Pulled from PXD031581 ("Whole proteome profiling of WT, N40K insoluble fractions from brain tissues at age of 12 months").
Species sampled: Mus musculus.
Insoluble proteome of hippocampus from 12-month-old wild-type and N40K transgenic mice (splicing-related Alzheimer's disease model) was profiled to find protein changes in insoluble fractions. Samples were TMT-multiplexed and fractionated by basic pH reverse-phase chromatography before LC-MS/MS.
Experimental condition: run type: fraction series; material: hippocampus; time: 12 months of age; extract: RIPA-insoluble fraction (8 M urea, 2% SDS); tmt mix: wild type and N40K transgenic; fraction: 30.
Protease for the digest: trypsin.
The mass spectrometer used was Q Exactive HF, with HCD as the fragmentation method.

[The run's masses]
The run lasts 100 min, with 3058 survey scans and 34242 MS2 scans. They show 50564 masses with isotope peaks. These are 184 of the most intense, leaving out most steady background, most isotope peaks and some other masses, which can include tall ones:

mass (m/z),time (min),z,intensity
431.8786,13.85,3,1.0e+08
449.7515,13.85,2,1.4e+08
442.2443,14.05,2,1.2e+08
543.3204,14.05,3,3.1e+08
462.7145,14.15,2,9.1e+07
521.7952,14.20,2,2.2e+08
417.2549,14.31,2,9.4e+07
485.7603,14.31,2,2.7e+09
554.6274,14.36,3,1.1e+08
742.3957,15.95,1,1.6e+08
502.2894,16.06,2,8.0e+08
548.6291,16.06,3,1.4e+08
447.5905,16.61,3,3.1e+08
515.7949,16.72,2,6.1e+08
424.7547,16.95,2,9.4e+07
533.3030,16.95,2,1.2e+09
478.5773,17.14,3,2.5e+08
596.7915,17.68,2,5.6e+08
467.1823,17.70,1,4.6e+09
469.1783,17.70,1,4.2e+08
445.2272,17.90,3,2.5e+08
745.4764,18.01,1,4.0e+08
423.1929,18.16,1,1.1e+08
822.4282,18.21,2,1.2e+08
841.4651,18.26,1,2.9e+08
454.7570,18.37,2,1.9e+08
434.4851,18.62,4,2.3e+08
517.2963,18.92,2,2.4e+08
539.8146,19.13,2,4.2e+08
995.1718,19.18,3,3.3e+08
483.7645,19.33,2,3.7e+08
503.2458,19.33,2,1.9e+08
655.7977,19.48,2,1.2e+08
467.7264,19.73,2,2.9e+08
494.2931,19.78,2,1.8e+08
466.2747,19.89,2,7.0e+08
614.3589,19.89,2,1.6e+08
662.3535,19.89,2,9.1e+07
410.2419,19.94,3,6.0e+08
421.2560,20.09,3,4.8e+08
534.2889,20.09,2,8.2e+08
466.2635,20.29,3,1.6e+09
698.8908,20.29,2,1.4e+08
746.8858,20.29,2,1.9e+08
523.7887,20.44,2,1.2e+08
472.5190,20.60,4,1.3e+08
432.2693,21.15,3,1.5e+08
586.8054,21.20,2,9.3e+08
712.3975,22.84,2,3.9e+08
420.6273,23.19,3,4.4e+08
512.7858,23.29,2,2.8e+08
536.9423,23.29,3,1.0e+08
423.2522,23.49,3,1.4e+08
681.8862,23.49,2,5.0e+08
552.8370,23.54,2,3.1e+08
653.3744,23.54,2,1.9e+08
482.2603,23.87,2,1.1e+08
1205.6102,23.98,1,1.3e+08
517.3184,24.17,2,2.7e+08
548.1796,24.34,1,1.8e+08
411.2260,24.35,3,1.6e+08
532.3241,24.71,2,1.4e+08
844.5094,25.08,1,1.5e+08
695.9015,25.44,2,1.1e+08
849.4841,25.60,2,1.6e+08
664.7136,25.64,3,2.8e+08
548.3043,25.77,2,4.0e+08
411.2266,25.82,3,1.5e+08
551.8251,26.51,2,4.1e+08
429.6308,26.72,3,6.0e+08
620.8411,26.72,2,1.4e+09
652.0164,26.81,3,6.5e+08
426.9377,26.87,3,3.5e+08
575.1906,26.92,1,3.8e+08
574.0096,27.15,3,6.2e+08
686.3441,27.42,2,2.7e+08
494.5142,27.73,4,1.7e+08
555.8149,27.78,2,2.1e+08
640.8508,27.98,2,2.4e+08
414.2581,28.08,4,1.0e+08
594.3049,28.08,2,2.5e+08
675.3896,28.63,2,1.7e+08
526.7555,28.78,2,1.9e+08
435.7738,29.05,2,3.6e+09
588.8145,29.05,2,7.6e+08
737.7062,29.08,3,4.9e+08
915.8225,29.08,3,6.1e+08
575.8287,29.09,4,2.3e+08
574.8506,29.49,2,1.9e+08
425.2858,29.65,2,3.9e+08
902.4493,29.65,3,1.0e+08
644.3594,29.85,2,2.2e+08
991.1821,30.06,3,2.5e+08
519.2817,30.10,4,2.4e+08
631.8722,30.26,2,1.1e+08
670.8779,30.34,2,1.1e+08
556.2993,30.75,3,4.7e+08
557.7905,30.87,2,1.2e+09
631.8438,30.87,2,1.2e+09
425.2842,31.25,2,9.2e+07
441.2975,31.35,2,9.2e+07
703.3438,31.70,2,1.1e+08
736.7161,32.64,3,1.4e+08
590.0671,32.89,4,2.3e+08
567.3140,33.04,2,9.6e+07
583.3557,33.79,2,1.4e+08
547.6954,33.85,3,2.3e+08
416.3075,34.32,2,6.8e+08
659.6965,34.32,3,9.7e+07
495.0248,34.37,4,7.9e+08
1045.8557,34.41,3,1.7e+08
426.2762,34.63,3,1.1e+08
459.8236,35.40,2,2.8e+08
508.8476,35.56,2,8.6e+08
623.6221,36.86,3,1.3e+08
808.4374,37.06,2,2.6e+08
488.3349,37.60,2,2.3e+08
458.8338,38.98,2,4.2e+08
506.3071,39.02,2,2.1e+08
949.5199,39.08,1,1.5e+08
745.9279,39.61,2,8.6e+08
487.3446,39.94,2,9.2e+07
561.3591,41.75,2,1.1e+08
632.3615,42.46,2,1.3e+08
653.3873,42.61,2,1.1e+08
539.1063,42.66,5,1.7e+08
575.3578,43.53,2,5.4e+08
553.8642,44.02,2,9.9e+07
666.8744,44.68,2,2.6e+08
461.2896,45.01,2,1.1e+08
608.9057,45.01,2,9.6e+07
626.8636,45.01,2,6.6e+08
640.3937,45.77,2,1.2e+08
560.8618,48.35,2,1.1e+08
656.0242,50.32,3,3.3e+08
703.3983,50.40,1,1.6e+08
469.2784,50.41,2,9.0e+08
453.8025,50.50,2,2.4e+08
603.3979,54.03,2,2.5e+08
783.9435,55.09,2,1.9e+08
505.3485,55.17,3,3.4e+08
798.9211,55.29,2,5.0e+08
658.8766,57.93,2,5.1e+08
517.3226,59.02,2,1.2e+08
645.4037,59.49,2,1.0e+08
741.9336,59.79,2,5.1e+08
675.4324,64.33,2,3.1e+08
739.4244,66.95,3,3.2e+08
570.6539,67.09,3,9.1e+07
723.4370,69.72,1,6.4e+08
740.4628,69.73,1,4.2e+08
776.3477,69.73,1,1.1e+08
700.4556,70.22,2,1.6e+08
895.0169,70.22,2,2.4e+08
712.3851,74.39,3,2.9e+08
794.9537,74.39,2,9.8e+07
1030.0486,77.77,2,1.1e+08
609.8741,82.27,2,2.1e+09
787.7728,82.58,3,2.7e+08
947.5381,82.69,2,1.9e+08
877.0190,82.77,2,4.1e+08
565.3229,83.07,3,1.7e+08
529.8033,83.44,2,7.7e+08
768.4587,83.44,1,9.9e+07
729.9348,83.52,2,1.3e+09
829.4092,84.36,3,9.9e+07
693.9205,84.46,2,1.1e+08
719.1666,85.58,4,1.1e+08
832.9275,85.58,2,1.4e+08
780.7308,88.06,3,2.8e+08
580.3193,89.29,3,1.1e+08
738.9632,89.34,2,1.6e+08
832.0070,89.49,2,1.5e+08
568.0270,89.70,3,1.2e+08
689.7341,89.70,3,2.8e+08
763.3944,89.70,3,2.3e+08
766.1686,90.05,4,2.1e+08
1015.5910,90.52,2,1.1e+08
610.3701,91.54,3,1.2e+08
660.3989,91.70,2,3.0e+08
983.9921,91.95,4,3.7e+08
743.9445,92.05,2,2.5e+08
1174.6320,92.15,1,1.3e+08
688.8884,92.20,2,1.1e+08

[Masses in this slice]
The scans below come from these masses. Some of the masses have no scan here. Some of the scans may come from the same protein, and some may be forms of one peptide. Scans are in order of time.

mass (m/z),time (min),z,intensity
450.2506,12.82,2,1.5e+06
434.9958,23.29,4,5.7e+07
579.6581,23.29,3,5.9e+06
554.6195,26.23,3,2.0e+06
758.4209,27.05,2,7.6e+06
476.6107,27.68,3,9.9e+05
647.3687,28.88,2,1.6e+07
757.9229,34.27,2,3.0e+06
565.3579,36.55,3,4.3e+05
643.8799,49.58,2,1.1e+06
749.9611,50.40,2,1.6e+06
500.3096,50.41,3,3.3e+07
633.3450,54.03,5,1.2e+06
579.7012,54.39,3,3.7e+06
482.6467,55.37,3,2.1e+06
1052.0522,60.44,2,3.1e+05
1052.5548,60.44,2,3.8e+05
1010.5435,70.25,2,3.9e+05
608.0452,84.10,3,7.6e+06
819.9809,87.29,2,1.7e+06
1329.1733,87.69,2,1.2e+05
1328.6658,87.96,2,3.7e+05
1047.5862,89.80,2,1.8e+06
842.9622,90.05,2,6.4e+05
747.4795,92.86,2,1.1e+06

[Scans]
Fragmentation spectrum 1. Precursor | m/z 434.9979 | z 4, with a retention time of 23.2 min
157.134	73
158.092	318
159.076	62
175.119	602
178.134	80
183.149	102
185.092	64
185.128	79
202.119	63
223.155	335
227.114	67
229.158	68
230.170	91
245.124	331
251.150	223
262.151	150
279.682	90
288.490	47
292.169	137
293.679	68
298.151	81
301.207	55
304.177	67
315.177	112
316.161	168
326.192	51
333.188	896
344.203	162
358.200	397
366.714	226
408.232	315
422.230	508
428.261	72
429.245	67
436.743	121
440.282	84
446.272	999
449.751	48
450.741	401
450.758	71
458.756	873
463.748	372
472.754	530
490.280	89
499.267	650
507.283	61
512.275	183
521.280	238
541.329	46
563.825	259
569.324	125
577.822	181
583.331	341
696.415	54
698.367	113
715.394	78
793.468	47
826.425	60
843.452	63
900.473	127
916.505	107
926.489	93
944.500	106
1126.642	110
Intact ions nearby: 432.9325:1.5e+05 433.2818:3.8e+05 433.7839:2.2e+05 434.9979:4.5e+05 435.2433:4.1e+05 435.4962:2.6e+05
Putative peptide: (tmt)-AREEQTPLHIASR - 99%
From: Ankyrin-2 (Ank2, Q8C8R3)
Fragment matches: int IA-28 157.134, y1-17 158.092, int AS 159.076, y1 175.119, int IA 185.128, int LH-28 223.155, b2^2 229.158, cleaved tag 230.170, y2-17 245.124, int LH 251.150, y2 262.151, y5^2 292.169, b3^2 293.679, b1 301.207, y3-18 315.177, y3-17 316.161, y3 333.188, b4^2 358.200, b5^2 422.230, y4-18 428.261, y4-17 429.245, b2-17 440.282, y4 446.272, b6-18^2 463.748, b6^2 472.754, b7-18^2 512.275, b7^2 521.280, b3-17 569.324, b8^2 577.822, y5 583.331, y6 696.415, b4-17 698.367, b4 715.394, y7 793.468, b5-17 826.425, b5 843.452, a6 916.505, b6-18 926.489, b6 944.500

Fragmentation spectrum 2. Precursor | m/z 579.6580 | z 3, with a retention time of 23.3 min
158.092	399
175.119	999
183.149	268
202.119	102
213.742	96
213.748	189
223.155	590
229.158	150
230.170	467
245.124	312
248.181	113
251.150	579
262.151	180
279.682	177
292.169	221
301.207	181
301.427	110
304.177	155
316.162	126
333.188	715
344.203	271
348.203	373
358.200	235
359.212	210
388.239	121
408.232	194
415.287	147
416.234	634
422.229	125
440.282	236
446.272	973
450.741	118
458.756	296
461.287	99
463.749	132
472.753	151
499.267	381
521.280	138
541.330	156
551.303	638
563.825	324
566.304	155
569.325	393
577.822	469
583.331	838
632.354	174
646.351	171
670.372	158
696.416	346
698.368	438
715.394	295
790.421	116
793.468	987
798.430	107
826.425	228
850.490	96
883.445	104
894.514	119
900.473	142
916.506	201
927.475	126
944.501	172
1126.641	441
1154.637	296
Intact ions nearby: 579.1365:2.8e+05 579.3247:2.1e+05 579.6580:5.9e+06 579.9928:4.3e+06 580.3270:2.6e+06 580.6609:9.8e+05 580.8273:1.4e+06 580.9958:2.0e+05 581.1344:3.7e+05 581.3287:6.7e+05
Same neutral mass as scan 1, in a different charge state and at about the same time. Shared peaks include scan 1's y1, y2, y3, y4, y5, y5^2, y6 and y7.
Putative peptide: (tmt)-AREEQTPLHIASR - 99%
From: Ankyrin-2 (Ank2, Q8C8R3)
Fragment matches: y1-17 158.092, y1 175.119, int LH-28 223.155, b2^2 229.158, cleaved tag 230.170, y2-17 245.124, int LH 251.150, y2 262.151, y5^2 292.169, b1 301.207, y3-17 316.162, y3 333.188, int PLH 348.203, b4^2 358.200, b5^2 422.229, b2-17 440.282, y4 446.272, int PLHI 461.287, b6-18^2 463.749, b6^2 472.753, b7^2 521.280, y5-17 566.304, b3-17 569.325, b8^2 577.822, y5 583.331, b9^2 646.351, y6 696.416, b4-17 698.368, b4 715.394, y7 793.468, b5-17 826.425, y8 894.514, a6 916.506, b6-17 927.475, b6 944.501, a8 1126.641, b8 1154.637

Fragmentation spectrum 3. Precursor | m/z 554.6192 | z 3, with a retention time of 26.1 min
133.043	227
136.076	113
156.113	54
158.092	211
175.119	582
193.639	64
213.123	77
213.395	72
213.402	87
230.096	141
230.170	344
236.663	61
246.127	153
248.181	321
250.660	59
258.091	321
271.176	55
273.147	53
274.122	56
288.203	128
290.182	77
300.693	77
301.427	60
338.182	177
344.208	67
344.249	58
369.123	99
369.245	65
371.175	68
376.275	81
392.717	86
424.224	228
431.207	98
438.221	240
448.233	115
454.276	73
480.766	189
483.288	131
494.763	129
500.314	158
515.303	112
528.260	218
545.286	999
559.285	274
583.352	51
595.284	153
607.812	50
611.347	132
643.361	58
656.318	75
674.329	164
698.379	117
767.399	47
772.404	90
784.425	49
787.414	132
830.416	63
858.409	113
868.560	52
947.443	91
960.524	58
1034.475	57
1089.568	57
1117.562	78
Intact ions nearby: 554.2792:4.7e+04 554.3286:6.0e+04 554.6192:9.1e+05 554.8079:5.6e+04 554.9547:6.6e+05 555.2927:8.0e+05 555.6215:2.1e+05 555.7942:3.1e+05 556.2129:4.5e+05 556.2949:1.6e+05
Putative peptide: (tmt)-RNQSC(cam)LEPC(cam)LR - 99%
From: GATOR2 complex protein WDR59 (Wdr59, Q8C0M0)
Fragment matches: imm(C(cam)) 133.043, y1-17 158.092, y1 175.119, b1^2 193.639, int PC(cam)-28 230.096, cleaved tag 230.170, int C(cam)L-28 246.127, b2^2 250.660, int PC(cam) 258.091, y2-17 271.176, y4^2 273.147, int C(cam)L 274.122, y2 288.203, int PC(cam)L 371.175, y3-17 431.207, b5^2 438.221, y3 448.233, b2-17 483.288, b6^2 494.763, b2 500.314, y4-17 528.260, y4 545.286, b7^2 559.285, b8^2 607.812, b3-17 611.347, y5-18 656.318, y5 674.329, b4-17 698.379, y6 787.414, b5-17 858.409, y7 947.443, y8 1034.475, a7 1089.568, b7 1117.562

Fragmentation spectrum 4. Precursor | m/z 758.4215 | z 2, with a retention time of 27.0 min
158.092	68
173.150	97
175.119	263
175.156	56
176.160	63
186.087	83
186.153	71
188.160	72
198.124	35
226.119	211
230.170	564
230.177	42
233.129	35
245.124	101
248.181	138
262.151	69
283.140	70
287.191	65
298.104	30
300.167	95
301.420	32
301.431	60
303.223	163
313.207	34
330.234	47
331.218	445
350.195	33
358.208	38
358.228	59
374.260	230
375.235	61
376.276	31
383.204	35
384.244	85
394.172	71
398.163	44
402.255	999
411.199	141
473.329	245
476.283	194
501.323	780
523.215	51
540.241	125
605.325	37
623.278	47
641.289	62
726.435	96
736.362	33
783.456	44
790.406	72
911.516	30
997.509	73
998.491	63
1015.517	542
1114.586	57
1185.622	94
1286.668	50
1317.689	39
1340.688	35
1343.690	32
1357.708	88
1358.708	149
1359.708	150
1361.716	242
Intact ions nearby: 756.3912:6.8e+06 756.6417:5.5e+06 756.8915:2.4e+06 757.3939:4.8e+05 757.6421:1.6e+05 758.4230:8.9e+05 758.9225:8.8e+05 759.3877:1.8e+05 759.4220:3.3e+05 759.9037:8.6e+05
Putative peptide: (tmt)-TAVPQGQETLSR - 99%
From: Ankyrin-2 (Ank2, Q8C8R3)
Fragment matches: y1-17 158.092, y1 175.119, int QG 186.087, int PQ-28 198.124, int PQ 226.119, cleaved tag 230.170, y2-17 245.124, y2 262.151, int PQG 283.140, a1 303.223, b1 331.218, y3-17 358.208, a2 374.260, y3 375.235, b2-18 384.244, b2 402.255, int PQGQ 411.199, a3 473.329, y4 476.283, b3 501.323, int PQGQE 540.241, y5 605.325, int PQGQET 641.289, b5 726.435, b6 783.456, y7 790.406, b7 911.516, y9-18 997.509, y9-17 998.491, y9 1015.517, y10 1114.586, y11 1185.622

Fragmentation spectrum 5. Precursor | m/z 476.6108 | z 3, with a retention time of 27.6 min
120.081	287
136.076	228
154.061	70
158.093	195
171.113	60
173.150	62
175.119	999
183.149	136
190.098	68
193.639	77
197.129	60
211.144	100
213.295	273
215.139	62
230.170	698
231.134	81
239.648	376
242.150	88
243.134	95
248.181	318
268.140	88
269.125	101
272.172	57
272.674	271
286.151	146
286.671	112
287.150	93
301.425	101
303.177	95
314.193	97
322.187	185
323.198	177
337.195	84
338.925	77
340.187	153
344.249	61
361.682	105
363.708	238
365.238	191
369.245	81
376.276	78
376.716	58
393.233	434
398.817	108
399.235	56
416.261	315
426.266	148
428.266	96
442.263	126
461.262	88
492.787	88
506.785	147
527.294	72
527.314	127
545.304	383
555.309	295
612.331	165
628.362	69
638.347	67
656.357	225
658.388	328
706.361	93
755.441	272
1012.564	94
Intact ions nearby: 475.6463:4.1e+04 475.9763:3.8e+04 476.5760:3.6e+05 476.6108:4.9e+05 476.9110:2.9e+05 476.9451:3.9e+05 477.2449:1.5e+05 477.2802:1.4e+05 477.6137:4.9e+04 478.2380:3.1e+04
Putative peptide: (tmt)-RGETPLELQR - 99%
From: UBX domain-containing protein 2B (Ubxn2b, Q0KL01)
Fragment matches: y1-17 158.093, y1 175.119, b1^2 193.639, cleaved tag 230.170, y2-17 286.151, b3^2 286.671, y2 303.177, b4^2 337.195, int PLE 340.187, b5-18^2 376.716, y3-17 399.235, y3 416.261, b2-17 426.266, b6^2 442.263, b7^2 506.785, y4-18 527.294, y4 545.304, b3-17 555.309, b4-17 656.357, y5 658.388, y6 755.441, b7 1012.564

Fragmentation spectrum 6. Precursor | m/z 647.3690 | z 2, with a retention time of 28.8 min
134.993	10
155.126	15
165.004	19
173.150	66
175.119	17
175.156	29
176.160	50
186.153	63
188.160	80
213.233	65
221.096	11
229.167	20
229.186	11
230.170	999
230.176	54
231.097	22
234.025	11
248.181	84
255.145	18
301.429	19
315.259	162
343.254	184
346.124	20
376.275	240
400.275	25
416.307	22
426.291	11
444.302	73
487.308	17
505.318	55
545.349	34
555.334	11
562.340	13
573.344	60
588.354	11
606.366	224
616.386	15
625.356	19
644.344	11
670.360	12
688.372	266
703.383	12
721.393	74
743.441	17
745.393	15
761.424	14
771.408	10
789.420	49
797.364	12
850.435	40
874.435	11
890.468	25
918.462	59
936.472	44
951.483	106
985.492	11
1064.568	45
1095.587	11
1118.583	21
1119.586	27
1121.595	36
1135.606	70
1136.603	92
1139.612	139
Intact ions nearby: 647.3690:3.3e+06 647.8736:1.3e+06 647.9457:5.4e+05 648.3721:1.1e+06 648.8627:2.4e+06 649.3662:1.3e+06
Putative peptide: (tmt)-LTEDTEK(tmt) - 99%
From: Ankyrin-2 (Ank2, Q8C8R3)
Fragment matches: cleaved tag 230.170, int TE 231.097, a1 315.259, b1 343.254, int TED 346.124, y1 376.275, a2 416.307, b2-18 426.291, b2 444.302, y2-18 487.308, y2 505.318, a3 545.349, b3-18 555.334, b3 573.344, y3-18 588.354, y3 606.366, b4-18 670.360, b4 688.372, y4-18 703.383, y4 721.393, a5 761.424, b5-18 771.408, b5 789.420, y5 850.435, a6 890.468, b6 918.462, y6 951.483

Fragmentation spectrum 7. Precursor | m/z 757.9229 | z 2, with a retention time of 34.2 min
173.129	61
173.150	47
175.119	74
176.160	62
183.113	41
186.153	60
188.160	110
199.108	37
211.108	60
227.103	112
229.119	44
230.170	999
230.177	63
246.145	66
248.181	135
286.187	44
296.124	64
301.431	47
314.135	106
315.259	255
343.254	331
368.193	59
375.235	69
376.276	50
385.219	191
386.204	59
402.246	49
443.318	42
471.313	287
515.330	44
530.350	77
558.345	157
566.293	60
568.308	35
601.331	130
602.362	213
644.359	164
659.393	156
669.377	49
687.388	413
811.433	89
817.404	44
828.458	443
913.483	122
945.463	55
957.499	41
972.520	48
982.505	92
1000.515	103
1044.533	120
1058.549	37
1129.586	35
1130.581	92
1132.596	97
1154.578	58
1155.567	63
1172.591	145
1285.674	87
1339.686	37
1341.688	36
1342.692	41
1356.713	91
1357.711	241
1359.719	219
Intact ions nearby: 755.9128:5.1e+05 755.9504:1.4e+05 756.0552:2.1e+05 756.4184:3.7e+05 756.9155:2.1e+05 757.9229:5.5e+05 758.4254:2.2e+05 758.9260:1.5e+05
Putative peptide: not identified

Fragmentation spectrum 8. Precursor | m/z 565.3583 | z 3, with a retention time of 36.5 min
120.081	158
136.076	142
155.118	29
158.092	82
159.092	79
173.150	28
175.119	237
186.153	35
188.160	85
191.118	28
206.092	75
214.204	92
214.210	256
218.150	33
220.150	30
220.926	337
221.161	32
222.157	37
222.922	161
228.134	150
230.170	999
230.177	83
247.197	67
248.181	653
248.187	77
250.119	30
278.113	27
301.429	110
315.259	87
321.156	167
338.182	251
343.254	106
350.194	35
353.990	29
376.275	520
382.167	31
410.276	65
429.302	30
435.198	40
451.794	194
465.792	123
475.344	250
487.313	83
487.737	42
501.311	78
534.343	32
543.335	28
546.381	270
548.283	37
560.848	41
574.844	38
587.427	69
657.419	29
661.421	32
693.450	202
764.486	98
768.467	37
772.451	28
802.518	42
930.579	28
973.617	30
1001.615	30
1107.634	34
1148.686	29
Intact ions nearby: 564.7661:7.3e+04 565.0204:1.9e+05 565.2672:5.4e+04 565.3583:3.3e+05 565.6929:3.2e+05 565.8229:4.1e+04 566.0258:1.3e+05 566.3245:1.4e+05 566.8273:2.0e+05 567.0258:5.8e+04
Putative peptide: (tmt)-K(tmt)TNQAFAVK(tmt) - 99%
From: Ribosomal protein S6 kinase alpha-5 (Rps6ka5, Q8C050)
Fragment matches: imm(F) 120.081, cleaved tag 230.170, y1 376.275, b4^2 465.792, y2 475.344, b5^2 501.311, y3 546.381, b6^2 574.844, b1 587.427, y4 693.450, y5 764.486, b3 802.518, b4 930.579, a5 973.617, b5 1001.615, y8 1107.634, b6 1148.686

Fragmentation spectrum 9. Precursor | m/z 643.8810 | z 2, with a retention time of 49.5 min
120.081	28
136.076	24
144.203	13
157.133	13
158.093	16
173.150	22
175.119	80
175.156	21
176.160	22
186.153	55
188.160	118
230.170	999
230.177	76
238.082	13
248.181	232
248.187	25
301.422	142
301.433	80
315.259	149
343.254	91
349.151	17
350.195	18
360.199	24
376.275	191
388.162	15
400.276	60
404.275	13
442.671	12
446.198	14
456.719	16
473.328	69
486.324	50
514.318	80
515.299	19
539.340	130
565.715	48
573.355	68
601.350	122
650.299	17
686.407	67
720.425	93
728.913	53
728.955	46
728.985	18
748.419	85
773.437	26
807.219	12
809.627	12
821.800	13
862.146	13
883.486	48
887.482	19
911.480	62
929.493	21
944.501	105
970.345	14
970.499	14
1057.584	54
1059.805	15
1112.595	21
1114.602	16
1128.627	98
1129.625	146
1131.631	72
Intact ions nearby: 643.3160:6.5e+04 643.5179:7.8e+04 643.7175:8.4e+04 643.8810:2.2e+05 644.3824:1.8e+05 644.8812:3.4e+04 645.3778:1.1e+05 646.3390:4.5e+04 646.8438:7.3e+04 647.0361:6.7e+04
Putative peptide: (tmt)-LGNSFYK(tmt) - 99%
From: UBX domain-containing protein 2B (Ubxn2b, Q0KL01)
Fragment matches: imm(F) 120.081, imm(Y) 136.076, cleaved tag 230.170, a1 315.259, b1 343.254, int NSF 349.151, y1 376.275, b2 400.276, a3 486.324, b3 514.318, y2 539.340, a4 573.355, b4 601.350, y3 686.407, a5 720.425, b5 748.419, y4 773.437, a6 883.486, y5 887.482, b6 911.480, y6 944.501

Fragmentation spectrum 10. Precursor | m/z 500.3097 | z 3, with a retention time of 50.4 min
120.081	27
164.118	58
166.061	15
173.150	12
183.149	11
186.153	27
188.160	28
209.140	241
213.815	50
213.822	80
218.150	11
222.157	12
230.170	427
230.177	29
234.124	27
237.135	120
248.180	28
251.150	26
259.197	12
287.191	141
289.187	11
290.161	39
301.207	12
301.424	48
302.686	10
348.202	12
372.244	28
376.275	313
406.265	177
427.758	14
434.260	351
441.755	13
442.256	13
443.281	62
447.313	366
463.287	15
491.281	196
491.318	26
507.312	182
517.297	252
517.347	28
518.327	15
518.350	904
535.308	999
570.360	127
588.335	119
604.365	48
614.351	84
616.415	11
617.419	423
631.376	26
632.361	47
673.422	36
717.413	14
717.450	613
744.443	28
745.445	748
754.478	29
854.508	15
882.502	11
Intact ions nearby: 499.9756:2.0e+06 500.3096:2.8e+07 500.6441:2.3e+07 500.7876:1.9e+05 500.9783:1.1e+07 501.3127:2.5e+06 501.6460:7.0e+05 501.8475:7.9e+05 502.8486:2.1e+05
Putative peptide: (tmt)-GFTPLHVAAK(tmt) - 99%
From: Ankyrin-2 (Ank2, Q8C8R3) (or a close relative)
Fragment matches: imm(F) 120.081, int HV-28 209.140, cleaved tag 230.170, int HV 237.135, int LH 251.150, a1 259.197, b1 287.191, int PLH 348.202, y1 376.275, a2 406.265, b2 434.260, b6^2 441.755, b6^2 isotope 442.256, y2 447.313, a3 507.312, b3-18 517.297, y3 518.350, b3 535.308, a4 604.365, b4-18 614.351, y4 617.419, b4 632.361, a5 717.450, b5 745.445, y5 754.478, a6 854.508, b6 882.502

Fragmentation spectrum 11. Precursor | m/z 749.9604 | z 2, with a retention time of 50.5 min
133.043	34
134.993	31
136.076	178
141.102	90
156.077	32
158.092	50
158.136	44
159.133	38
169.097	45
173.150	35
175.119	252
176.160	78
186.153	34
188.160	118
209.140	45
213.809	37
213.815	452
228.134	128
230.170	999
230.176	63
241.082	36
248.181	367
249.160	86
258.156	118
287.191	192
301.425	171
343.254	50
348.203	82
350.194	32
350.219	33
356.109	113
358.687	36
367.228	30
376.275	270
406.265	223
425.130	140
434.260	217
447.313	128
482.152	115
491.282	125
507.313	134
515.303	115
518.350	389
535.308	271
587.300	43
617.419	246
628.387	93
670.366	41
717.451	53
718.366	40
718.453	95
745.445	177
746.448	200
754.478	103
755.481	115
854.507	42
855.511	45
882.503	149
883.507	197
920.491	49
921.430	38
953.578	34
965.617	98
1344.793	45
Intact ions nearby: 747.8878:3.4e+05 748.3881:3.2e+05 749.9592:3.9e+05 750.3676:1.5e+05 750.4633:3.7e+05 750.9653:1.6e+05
The same neutral mass as scan 10, at another charge and at about the same time. The peaks in common include that scan's b3, b5, b6, y1, y2, y3, y4 and y5.
Putative peptide: (tmt)-GFTPLHVAAK(tmt) - 99%
From: Ankyrin-2 (Ank2, Q8C8R3) (or a close relative)
Fragment matches: cleaved tag 230.170, b1 287.191, int PLH 348.203, int LHV 350.219, y1 376.275, a2 406.265, b2 434.260, y2 447.313, a3 507.313, y3 518.350, b3 535.308, y4 617.419, a5 717.451, b5 745.445, y5 754.478, a6 854.507, a6 isotope 855.511, b6 882.503

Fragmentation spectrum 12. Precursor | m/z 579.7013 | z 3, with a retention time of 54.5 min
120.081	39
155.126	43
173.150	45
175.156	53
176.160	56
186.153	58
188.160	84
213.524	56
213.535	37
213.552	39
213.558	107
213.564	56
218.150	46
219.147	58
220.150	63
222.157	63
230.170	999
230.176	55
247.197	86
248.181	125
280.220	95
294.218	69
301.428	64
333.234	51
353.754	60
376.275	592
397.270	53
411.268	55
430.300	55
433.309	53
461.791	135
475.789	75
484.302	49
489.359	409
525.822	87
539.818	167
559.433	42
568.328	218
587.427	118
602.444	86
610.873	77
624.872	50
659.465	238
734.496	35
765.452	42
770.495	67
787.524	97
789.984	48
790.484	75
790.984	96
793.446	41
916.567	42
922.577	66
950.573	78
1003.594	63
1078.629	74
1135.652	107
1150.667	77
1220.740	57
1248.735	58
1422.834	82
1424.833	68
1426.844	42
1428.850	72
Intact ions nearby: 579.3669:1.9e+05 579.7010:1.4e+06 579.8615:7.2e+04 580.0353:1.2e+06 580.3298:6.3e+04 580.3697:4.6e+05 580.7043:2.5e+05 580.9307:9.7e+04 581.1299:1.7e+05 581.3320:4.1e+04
Putative peptide: (tmt)-K(tmt)FSEQGLLK(tmt) - 99%
From: Receptor-type tyrosine-protein phosphatase zeta (Ptprz1, B9EKR1)
Fragment matches: imm(F) 120.081, cleaved tag 230.170, b1^2 294.218, y1 376.275, b3^2 411.268, b4^2 475.789, y2 489.359, b5^2 539.818, a1 559.433, b6^2 568.328, b1 587.427, y3 602.444, b7^2 624.872, y4 659.465, b2 734.496, y5-17 770.495, y5 787.524, y6 916.567, a4 922.577, b4 950.573, y7 1003.594, b5 1078.629, b6 1135.652, y8 1150.667, a7 1220.740, b7 1248.735

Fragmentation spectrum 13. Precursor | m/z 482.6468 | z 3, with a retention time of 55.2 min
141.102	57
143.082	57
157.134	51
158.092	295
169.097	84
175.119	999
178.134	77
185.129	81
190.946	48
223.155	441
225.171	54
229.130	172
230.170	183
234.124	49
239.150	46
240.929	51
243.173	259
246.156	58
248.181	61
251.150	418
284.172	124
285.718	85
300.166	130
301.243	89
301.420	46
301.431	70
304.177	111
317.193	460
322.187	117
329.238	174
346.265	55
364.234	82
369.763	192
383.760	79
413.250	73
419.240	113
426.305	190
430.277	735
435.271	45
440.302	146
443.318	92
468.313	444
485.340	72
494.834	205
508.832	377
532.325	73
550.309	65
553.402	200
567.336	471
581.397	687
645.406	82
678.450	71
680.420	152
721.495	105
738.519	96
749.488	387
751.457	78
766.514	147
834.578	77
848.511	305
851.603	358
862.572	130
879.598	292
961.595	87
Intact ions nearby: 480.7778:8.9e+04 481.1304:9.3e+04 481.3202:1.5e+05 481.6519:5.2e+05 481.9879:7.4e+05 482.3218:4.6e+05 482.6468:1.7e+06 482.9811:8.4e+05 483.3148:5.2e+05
Putative peptide: (tmt)-VRLPALHIAAR - 99%
From: Ankyrin-2 (Ank2, Q8C8R3) (or a close relative)
Fragment matches: int PA-28 141.102, int AA 143.082, int AL-28 157.134, y1-17 158.092, int PA 169.097, y1 175.119, int AL 185.129, int LH-28 223.155, y2-17 229.130, cleaved tag 230.170, b2^2 243.173, y2 246.156, int LH 251.150, y5^2 284.172, y3-17 300.166, a1 301.243, y3 317.193, int ALH 322.187, b1 329.238, int LHI 364.234, b5^2 383.760, y4-17 413.250, int PALH 419.240, y4 430.277, int ALHI 435.271, b6^2 440.302, b2-17 468.313, b2 485.340, b7^2 508.832, int PALHI 532.325, y5-17 550.309, y5 567.336, b3-17 581.397, b4-17 678.450, y6 680.420, a5 738.519, b5-17 749.488, y7 751.457, b5 766.514, y8 848.511, a6 851.603, b6-17 862.572, b6 879.598, y9 961.595

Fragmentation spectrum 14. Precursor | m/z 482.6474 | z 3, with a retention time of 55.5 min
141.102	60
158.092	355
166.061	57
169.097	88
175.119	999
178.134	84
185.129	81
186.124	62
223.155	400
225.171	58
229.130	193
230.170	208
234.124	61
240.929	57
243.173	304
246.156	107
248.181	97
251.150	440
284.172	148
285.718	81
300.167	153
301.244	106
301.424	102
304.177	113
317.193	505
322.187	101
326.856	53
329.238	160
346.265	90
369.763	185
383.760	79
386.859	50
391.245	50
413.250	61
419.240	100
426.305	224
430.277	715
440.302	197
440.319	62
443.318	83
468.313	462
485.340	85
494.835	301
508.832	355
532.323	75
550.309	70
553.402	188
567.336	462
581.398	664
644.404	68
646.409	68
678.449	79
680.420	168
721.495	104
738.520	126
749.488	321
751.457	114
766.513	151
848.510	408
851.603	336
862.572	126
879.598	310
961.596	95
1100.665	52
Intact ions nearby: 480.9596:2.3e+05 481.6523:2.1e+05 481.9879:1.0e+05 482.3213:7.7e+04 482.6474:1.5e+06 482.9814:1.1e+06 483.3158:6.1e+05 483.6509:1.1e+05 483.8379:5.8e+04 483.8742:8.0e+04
The same precursor as scan 13 and at about the same time. The peaks in common include scan 13's y3, y4, y5, y5^2, y6, y7, y8 and y9.
Putative peptide: (tmt)-VRLPALHIAAR - 99%
From: Ankyrin-2 (Ank2, Q8C8R3) (or a close relative)
Fragment matches: int PA-28 141.102, y1-17 158.092, int PA 169.097, y1 175.119, int AL 185.129, int LH-28 223.155, y2-17 229.130, cleaved tag 230.170, b2^2 243.173, y2 246.156, int LH 251.150, y5^2 284.172, y3-17 300.167, a1 301.244, y3 317.193, int ALH 322.187, b1 329.238, b5^2 383.760, y4-17 413.250, int PALH 419.240, y4 430.277, b6^2 440.302, b2-17 468.313, b2 485.340, b7^2 508.832, int PALHI 532.323, y5-17 550.309, y5 567.336, b3-17 581.398, b4-17 678.449, y6 680.420, a5 738.520, b5-17 749.488, y7 751.457, b5 766.513, y8 848.510, a6 851.603, b6-17 862.572, b6 879.598, y9 961.596, y10-17 1100.665

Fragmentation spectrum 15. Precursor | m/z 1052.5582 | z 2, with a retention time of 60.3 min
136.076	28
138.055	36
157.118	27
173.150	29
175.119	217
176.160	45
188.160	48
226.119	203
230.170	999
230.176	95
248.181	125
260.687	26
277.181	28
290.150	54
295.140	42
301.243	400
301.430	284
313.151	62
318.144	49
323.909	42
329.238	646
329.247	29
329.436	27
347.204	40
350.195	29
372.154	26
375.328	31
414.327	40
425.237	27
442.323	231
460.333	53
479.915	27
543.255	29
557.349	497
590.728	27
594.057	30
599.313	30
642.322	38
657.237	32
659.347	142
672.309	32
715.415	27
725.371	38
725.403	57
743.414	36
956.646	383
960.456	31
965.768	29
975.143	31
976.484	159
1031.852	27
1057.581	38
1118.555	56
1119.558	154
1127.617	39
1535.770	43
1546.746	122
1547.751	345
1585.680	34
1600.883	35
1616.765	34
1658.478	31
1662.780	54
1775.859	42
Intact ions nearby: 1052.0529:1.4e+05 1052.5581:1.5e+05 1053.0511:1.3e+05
Putative peptide: (tmt)-VLDGELEAAPGYPQSTAR with an M+1 precursor - 99%
From: Matrix metalloproteinase-17 (Mmp17, Q9R0S3)
Fragment matches: imm(Y) 136.076, y1 175.119, int PQ 226.119, cleaved tag 230.170, int PQS-18 295.140, a1 301.243, int PQS 313.151, int PGY 318.144, b1 329.238, y3 347.204, a2 414.327, b2 442.323, int PGYPQ 543.255, b3 557.349, y6-17 642.322, y6 659.347, a5 715.415, b5-18 725.403, b5 743.414, y9 976.484, y11 1118.555, y11 isotope 1119.558, b9 1127.617, y15 1546.746, y15 isotope 1547.751

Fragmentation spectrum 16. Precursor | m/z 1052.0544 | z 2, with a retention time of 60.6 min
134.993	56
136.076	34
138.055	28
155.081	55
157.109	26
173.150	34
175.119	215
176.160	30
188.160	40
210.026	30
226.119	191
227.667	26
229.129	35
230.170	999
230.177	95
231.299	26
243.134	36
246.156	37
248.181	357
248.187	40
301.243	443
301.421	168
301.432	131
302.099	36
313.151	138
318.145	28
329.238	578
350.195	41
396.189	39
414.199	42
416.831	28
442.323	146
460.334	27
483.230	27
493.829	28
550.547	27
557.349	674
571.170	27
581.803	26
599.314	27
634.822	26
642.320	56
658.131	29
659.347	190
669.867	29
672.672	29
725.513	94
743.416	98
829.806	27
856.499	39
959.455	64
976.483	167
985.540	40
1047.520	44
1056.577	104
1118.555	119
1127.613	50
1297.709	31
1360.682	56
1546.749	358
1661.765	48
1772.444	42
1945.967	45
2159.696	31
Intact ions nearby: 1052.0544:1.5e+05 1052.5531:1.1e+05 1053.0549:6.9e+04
Putative peptide: (tmt)-VLDGELEAAPGYPQSTAR - 99%
From: Matrix metalloproteinase-17 (Mmp17, Q9R0S3)
Fragment matches: imm(Y) 136.076, int PG 155.081, y1-18 157.109, y1 175.119, int PQ 226.119, y2-17 229.129, cleaved tag 230.170, int EL 243.134, y2 246.156, a1 301.243, int DGE 302.099, int PQS 313.151, int PGY 318.145, b1 329.238, int PQST 414.199, b2 442.323, b3 557.349, y6-17 642.320, y6 659.347, b5 743.416, b6 856.499, y9-17 959.455, y9 976.483, b7 985.540, y10 1047.520, b8 1056.577, y11 1118.555, b9 1127.613, y13 1360.682, y15 1546.749, y16 1661.765

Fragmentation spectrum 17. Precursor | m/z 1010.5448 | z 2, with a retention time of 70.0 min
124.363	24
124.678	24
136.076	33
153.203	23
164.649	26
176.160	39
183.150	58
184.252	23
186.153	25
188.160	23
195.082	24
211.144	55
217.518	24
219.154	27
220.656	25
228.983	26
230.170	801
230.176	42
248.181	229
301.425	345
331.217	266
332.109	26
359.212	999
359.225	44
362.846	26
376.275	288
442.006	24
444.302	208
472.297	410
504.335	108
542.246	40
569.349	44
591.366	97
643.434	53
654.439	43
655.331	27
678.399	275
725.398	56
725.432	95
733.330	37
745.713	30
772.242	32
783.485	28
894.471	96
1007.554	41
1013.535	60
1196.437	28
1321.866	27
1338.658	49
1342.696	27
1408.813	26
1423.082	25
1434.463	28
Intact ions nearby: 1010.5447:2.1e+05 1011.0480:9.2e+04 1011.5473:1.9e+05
Putative peptide: (tmt)-ELPITN(deam)DITDSSQK(tmt) - 95%
From: Ankyrin-2 (Ank2, Q8C8R3)
Fragment matches: int LP-28 183.150, int LP 211.144, cleaved tag 230.170, a1 331.217, int TN(deam)D 332.109, b1 359.212, y1 376.275, a2 444.302, b2 472.297, y2 504.335, int PITN(deam)D 542.246, b3 569.349, y3 591.366, int PITN(deam)DI 655.331, y4 678.399, b5 783.485, y6 894.471, y7 1007.554, b7 1013.535, y10 1338.658, b10 1342.696

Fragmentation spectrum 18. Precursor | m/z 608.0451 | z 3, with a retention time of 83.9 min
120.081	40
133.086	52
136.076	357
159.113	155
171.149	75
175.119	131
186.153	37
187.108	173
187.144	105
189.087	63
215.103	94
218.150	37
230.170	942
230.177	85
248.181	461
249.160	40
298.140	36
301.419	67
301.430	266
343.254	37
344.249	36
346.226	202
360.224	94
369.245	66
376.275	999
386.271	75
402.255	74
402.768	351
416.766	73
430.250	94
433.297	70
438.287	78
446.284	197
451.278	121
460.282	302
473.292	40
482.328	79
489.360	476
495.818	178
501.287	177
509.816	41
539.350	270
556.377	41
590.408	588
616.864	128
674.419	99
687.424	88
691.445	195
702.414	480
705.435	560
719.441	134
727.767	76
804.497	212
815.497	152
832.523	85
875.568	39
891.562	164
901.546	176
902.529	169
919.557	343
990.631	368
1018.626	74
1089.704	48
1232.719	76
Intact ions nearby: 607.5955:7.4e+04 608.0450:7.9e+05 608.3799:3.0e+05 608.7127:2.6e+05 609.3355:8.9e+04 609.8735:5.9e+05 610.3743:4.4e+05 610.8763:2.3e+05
Putative peptide: (tmt)-RLGYISVVDTLK(tmt) - 99%
From: Ankyrin-2 (Ank2, Q8C8R3) (or a close relative)
Fragment matches: imm(Y) 136.076, int SV-28 159.113, int SV 187.108, int VD 215.103, cleaved tag 230.170, b4^2 360.224, y1 376.275, b1 386.271, b5^2 416.766, b6-18^2 451.278, b6^2 460.282, b2-17 482.328, y2 489.360, b7^2 509.816, b3-17 539.350, b3 556.377, y3 590.408, b9^2 616.864, y4-18 687.424, a4 691.445, b4-17 702.414, y4 705.435, b4 719.441, y5 804.497, b5-17 815.497, b5 832.523, a6 891.562, b6-18 901.546, b6-17 902.529, b6 919.557, a7 990.631, b7 1018.626, b9 1232.719

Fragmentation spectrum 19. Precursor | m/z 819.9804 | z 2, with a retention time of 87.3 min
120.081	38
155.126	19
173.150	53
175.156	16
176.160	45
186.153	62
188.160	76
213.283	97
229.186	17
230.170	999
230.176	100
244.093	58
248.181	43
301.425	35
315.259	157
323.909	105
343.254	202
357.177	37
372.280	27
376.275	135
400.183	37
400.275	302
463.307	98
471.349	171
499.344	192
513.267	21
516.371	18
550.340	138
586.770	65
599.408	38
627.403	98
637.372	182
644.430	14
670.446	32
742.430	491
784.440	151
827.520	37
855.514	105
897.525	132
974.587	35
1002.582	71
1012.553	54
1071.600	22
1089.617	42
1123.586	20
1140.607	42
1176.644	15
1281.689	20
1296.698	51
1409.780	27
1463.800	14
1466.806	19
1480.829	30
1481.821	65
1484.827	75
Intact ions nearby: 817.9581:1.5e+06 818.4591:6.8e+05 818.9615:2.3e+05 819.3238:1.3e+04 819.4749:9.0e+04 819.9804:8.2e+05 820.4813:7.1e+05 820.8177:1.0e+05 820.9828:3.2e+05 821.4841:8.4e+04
Putative peptide: (tmt)-LGVQDLFSSSK(tmt) - 99%
From: Leukocyte elastase inhibitor C (Serpinb1c, Q5SV42) (or a close relative)
Fragment matches: imm(F) 120.081, cleaved tag 230.170, int QD 244.093, a1 315.259, b1 343.254, int QDL 357.177, a2 372.280, y1 376.275, int GVQD 400.183, b2 400.275, y2 463.307, a3 471.349, b3 499.344, y3 550.340, a4 599.408, b4 627.403, y4 637.372, b5 742.430, y5 784.440, a6 827.520, b6 855.514, y6 897.525, a7 974.587, b7 1002.582, y7 1012.553, b8-18 1071.600, b8 1089.617, y8-17 1123.586, y8 1140.607, b9 1176.644, y10 1296.698

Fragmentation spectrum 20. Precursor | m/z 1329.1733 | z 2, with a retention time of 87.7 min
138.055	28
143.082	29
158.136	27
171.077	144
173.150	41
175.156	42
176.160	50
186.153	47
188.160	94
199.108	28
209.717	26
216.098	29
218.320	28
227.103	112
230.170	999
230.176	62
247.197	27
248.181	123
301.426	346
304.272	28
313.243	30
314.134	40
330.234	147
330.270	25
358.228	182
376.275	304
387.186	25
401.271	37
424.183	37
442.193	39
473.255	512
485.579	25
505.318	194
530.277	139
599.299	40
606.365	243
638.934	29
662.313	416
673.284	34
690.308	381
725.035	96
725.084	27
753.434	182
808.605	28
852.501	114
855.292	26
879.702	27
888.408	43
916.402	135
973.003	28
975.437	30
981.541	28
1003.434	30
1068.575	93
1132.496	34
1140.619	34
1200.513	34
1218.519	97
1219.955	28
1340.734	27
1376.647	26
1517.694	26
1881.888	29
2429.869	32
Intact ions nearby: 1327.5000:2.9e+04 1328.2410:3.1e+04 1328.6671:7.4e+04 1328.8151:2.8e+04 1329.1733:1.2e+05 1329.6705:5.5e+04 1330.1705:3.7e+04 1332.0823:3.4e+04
Putative peptide: (tmt)-QDGC(cam)PESQSVSLASEVFTEK(tmt) with an M+1 precursor - 99%
From: Ankyrin-2 (Ank2, Q8C8R3)
Fragment matches: int PE-28 199.108, int SQ 216.098, int PE 227.103, cleaved tag 230.170, int PES 314.134, a1 330.234, b1 358.228, y1 376.275, int ASEV 387.186, int PESQ 442.193, b2 473.255, y2 505.318, b3 530.277, y3 606.365, a4 662.313, b4-17 673.284, b4 690.308, y4 753.434, y5 852.501, a6 888.408, b6 916.402, a7 975.437, y6 981.541, b7 1003.434, y7 1068.575, b9-18 1200.513, b9 1218.519

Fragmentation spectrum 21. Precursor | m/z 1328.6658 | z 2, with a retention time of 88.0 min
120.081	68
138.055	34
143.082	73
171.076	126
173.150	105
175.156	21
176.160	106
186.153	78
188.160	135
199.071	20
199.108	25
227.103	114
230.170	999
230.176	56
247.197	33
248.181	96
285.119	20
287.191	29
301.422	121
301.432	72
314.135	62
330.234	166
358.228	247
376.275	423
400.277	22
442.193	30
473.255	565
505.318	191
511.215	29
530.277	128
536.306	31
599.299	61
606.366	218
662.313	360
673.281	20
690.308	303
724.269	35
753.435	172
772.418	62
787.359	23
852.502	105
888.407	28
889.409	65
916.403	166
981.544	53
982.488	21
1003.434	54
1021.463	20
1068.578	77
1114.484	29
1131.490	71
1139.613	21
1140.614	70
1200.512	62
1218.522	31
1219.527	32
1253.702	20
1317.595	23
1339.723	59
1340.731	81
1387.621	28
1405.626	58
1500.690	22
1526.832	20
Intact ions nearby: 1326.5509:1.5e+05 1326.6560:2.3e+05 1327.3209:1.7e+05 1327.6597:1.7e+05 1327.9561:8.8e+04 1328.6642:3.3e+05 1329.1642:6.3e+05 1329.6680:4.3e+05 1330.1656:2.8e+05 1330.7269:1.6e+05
Putative peptide: (tmt)-QDGC(cam)PESQSVSLASEVFTEK(tmt) - 99%
From: Ankyrin-2 (Ank2, Q8C8R3)
Fragment matches: imm(F) 120.081, int PE-28 199.108, int PE 227.103, cleaved tag 230.170, int PES 314.135, a1 330.234, b1 358.228, y1 376.275, int PESQ 442.193, b2 473.255, y2 505.318, b3 530.277, y3 606.366, a4 662.313, b4-17 673.281, b4 690.308, y4 753.435, b5 787.359, y5 852.502, a6 888.407, b6 916.403, y6 981.544, b7 1003.434, y7 1068.578, b8 1131.490, y8 1139.613, b9-18 1200.512, b9 1218.522, b9 isotope 1219.527, b10 1317.595, y10 1339.723, y10 isotope 1340.731, b12-17 1500.690

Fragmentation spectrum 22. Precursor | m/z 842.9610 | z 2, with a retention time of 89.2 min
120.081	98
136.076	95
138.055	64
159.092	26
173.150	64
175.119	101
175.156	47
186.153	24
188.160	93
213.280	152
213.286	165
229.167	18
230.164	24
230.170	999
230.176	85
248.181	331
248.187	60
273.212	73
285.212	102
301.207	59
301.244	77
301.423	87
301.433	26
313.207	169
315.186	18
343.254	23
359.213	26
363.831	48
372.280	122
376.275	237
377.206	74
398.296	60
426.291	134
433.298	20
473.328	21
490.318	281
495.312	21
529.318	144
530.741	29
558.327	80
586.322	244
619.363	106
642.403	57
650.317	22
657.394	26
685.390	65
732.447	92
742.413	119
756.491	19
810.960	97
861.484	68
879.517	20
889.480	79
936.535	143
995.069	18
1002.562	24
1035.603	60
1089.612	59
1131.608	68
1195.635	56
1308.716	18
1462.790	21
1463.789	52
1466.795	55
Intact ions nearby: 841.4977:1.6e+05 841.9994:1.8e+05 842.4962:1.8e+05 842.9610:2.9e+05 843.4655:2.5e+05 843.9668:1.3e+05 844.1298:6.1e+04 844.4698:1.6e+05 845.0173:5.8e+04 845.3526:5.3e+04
Putative peptide: (tmt)-M(ox)IC(cam)VGFLEGGK(tmt) - 99%
From: Trypsin (P00761, Sus scrofa) (or a close relative), a common contaminant
Fragment matches: imm(F) 120.081, cleaved tag 230.170, y1 376.275, b1 377.206, b2-64 426.291, y2 433.298, y3 490.318, b3-64 586.322, y4 619.363, b3 650.317, b4-64 685.390, y5 732.447, b5-64 742.413, p-64^2 810.960, y6 879.517, b6-64 889.480, y7 936.535, b7-64 1002.562, y8 1035.603, b8-64 1131.608, y9 1195.635, y10 1308.716

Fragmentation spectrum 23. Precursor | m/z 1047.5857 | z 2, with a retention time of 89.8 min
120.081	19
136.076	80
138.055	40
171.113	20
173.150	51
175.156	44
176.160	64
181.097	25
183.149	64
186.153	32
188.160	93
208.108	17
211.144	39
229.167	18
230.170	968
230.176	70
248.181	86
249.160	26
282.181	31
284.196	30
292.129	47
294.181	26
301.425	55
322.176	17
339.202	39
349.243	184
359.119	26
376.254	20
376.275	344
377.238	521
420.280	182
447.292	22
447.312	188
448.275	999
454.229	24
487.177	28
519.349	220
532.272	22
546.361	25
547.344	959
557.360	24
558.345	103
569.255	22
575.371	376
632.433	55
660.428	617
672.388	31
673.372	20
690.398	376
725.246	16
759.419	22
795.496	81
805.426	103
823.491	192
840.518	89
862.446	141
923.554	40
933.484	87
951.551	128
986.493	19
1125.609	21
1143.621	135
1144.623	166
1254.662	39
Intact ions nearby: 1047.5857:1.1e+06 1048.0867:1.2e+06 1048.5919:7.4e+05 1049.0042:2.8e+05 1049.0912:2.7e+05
Putative peptide: (tmt)-FAVLYQPLAGN(deam)DQAK(tmt) - 99%
From: Receptor-type tyrosine-protein phosphatase zeta (Ptprz1, B9EKR1)
Fragment matches: imm(F) 120.081, imm(Y) 136.076, int AV 171.113, int PL-28 183.149, int PL 211.144, cleaved tag 230.170, int PLA 282.181, int AVL 284.196, int YQ 292.129, int QPL 339.202, a1 349.243, int N(deam)DQ 359.119, y1 376.275, b1 377.238, a2 420.280, y2 447.312, b2 448.275, int PLAGN(deam) 454.229, a3 519.349, b3 547.344, y3-18 557.360, y3-17 558.345, int PLAGN(deam)D 569.255, y3 575.371, a4 632.433, b4 660.428, y4-18 672.388, y4-17 673.372, y4 690.398, a5 795.496, y5 805.426, b5 823.491, y6 862.446, a6 923.554, y7 933.484, b6 951.551, y9-18 1125.609, y9 1143.621, y9 isotope 1144.623, y10-17 1254.662

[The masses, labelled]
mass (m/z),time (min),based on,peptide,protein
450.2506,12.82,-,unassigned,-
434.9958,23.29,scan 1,(tmt)-AREEQTPLHIASR,Ank2
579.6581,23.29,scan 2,(tmt)-AREEQTPLHIASR,Ank2
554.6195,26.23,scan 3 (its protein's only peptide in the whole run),(tmt)-RNQSC(cam)LEPC(cam)LR,Wdr59 (rests on one peptide)
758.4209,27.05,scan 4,(tmt)-TAVPQGQETLSR,Ank2
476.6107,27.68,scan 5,(tmt)-RGETPLELQR,Ubxn2b
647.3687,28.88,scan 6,(tmt)-LTEDTEK(tmt),Ank2
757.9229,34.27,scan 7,unassigned,-
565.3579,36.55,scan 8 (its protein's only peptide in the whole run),(tmt)-K(tmt)TNQAFAVK(tmt),Rps6ka5 (rests on one peptide)
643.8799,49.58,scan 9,(tmt)-LGNSFYK(tmt),Ubxn2b
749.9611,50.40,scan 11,(tmt)-GFTPLHVAAK(tmt),Ank2 (or a close relative)
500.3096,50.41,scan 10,(tmt)-GFTPLHVAAK(tmt),Ank2 (or a close relative)
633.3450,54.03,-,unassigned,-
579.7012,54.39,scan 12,(tmt)-K(tmt)FSEQGLLK(tmt),Ptprz1
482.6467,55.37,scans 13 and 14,(tmt)-VRLPALHIAAR,Ank2 (or a close relative)
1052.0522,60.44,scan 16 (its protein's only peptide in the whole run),(tmt)-VLDGELEAAPGYPQSTAR,Mmp17 (rests on one peptide)
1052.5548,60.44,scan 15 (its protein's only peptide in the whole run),(tmt)-VLDGELEAAPGYPQSTAR with an M+1 precursor,Mmp17 (rests on one peptide)
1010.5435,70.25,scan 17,(tmt)-ELPITN(deam)DITDSSQK(tmt),Ank2
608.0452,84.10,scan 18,(tmt)-RLGYISVVDTLK(tmt),Ank2 (or a close relative)
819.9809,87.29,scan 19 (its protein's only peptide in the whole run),(tmt)-LGVQDLFSSSK(tmt),Serpinb1c (or a close relative) (rests on one peptide)
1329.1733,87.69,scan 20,(tmt)-QDGC(cam)PESQSVSLASEVFTEK(tmt) with an M+1 precursor,Ank2
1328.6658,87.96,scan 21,(tmt)-QDGC(cam)PESQSVSLASEVFTEK(tmt),Ank2
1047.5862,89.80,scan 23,(tmt)-FAVLYQPLAGN(deam)DQAK(tmt),Ptprz1
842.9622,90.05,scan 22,(tmt)-M(ox)IC(cam)VGFLEGGK(tmt),"Trypsin (P00761) of Sus scrofa (or a close relative), a contaminant"
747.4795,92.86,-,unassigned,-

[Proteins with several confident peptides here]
- Scans 1, 2, 4, 6, 10, 11, 13, 14, 17, 18, 20 and 21: 8 peptides of Ankyrin-2 (Ank2, Q8C8R3). These scans cover residues 191-201, 494-506, 563-572, 803-814, 2118-2124, 2241-2254, 2286-2305 and 3324-3335 of its 3898 residues. 3 of the peptides could also come from a close relative.
- Scans 5 and 9: 2 peptides of UBX domain-containing protein 2B (Ubxn2b, Q0KL01). These scans cover residues 122-128 and 177-186 of its 331 residues.
- Scans 12 and 23: 2 peptides of Receptor-type tyrosine-protein phosphatase zeta (Ptprz1, B9EKR1). These scans cover residues 346-360 and 1275-1283 of its 2312 residues.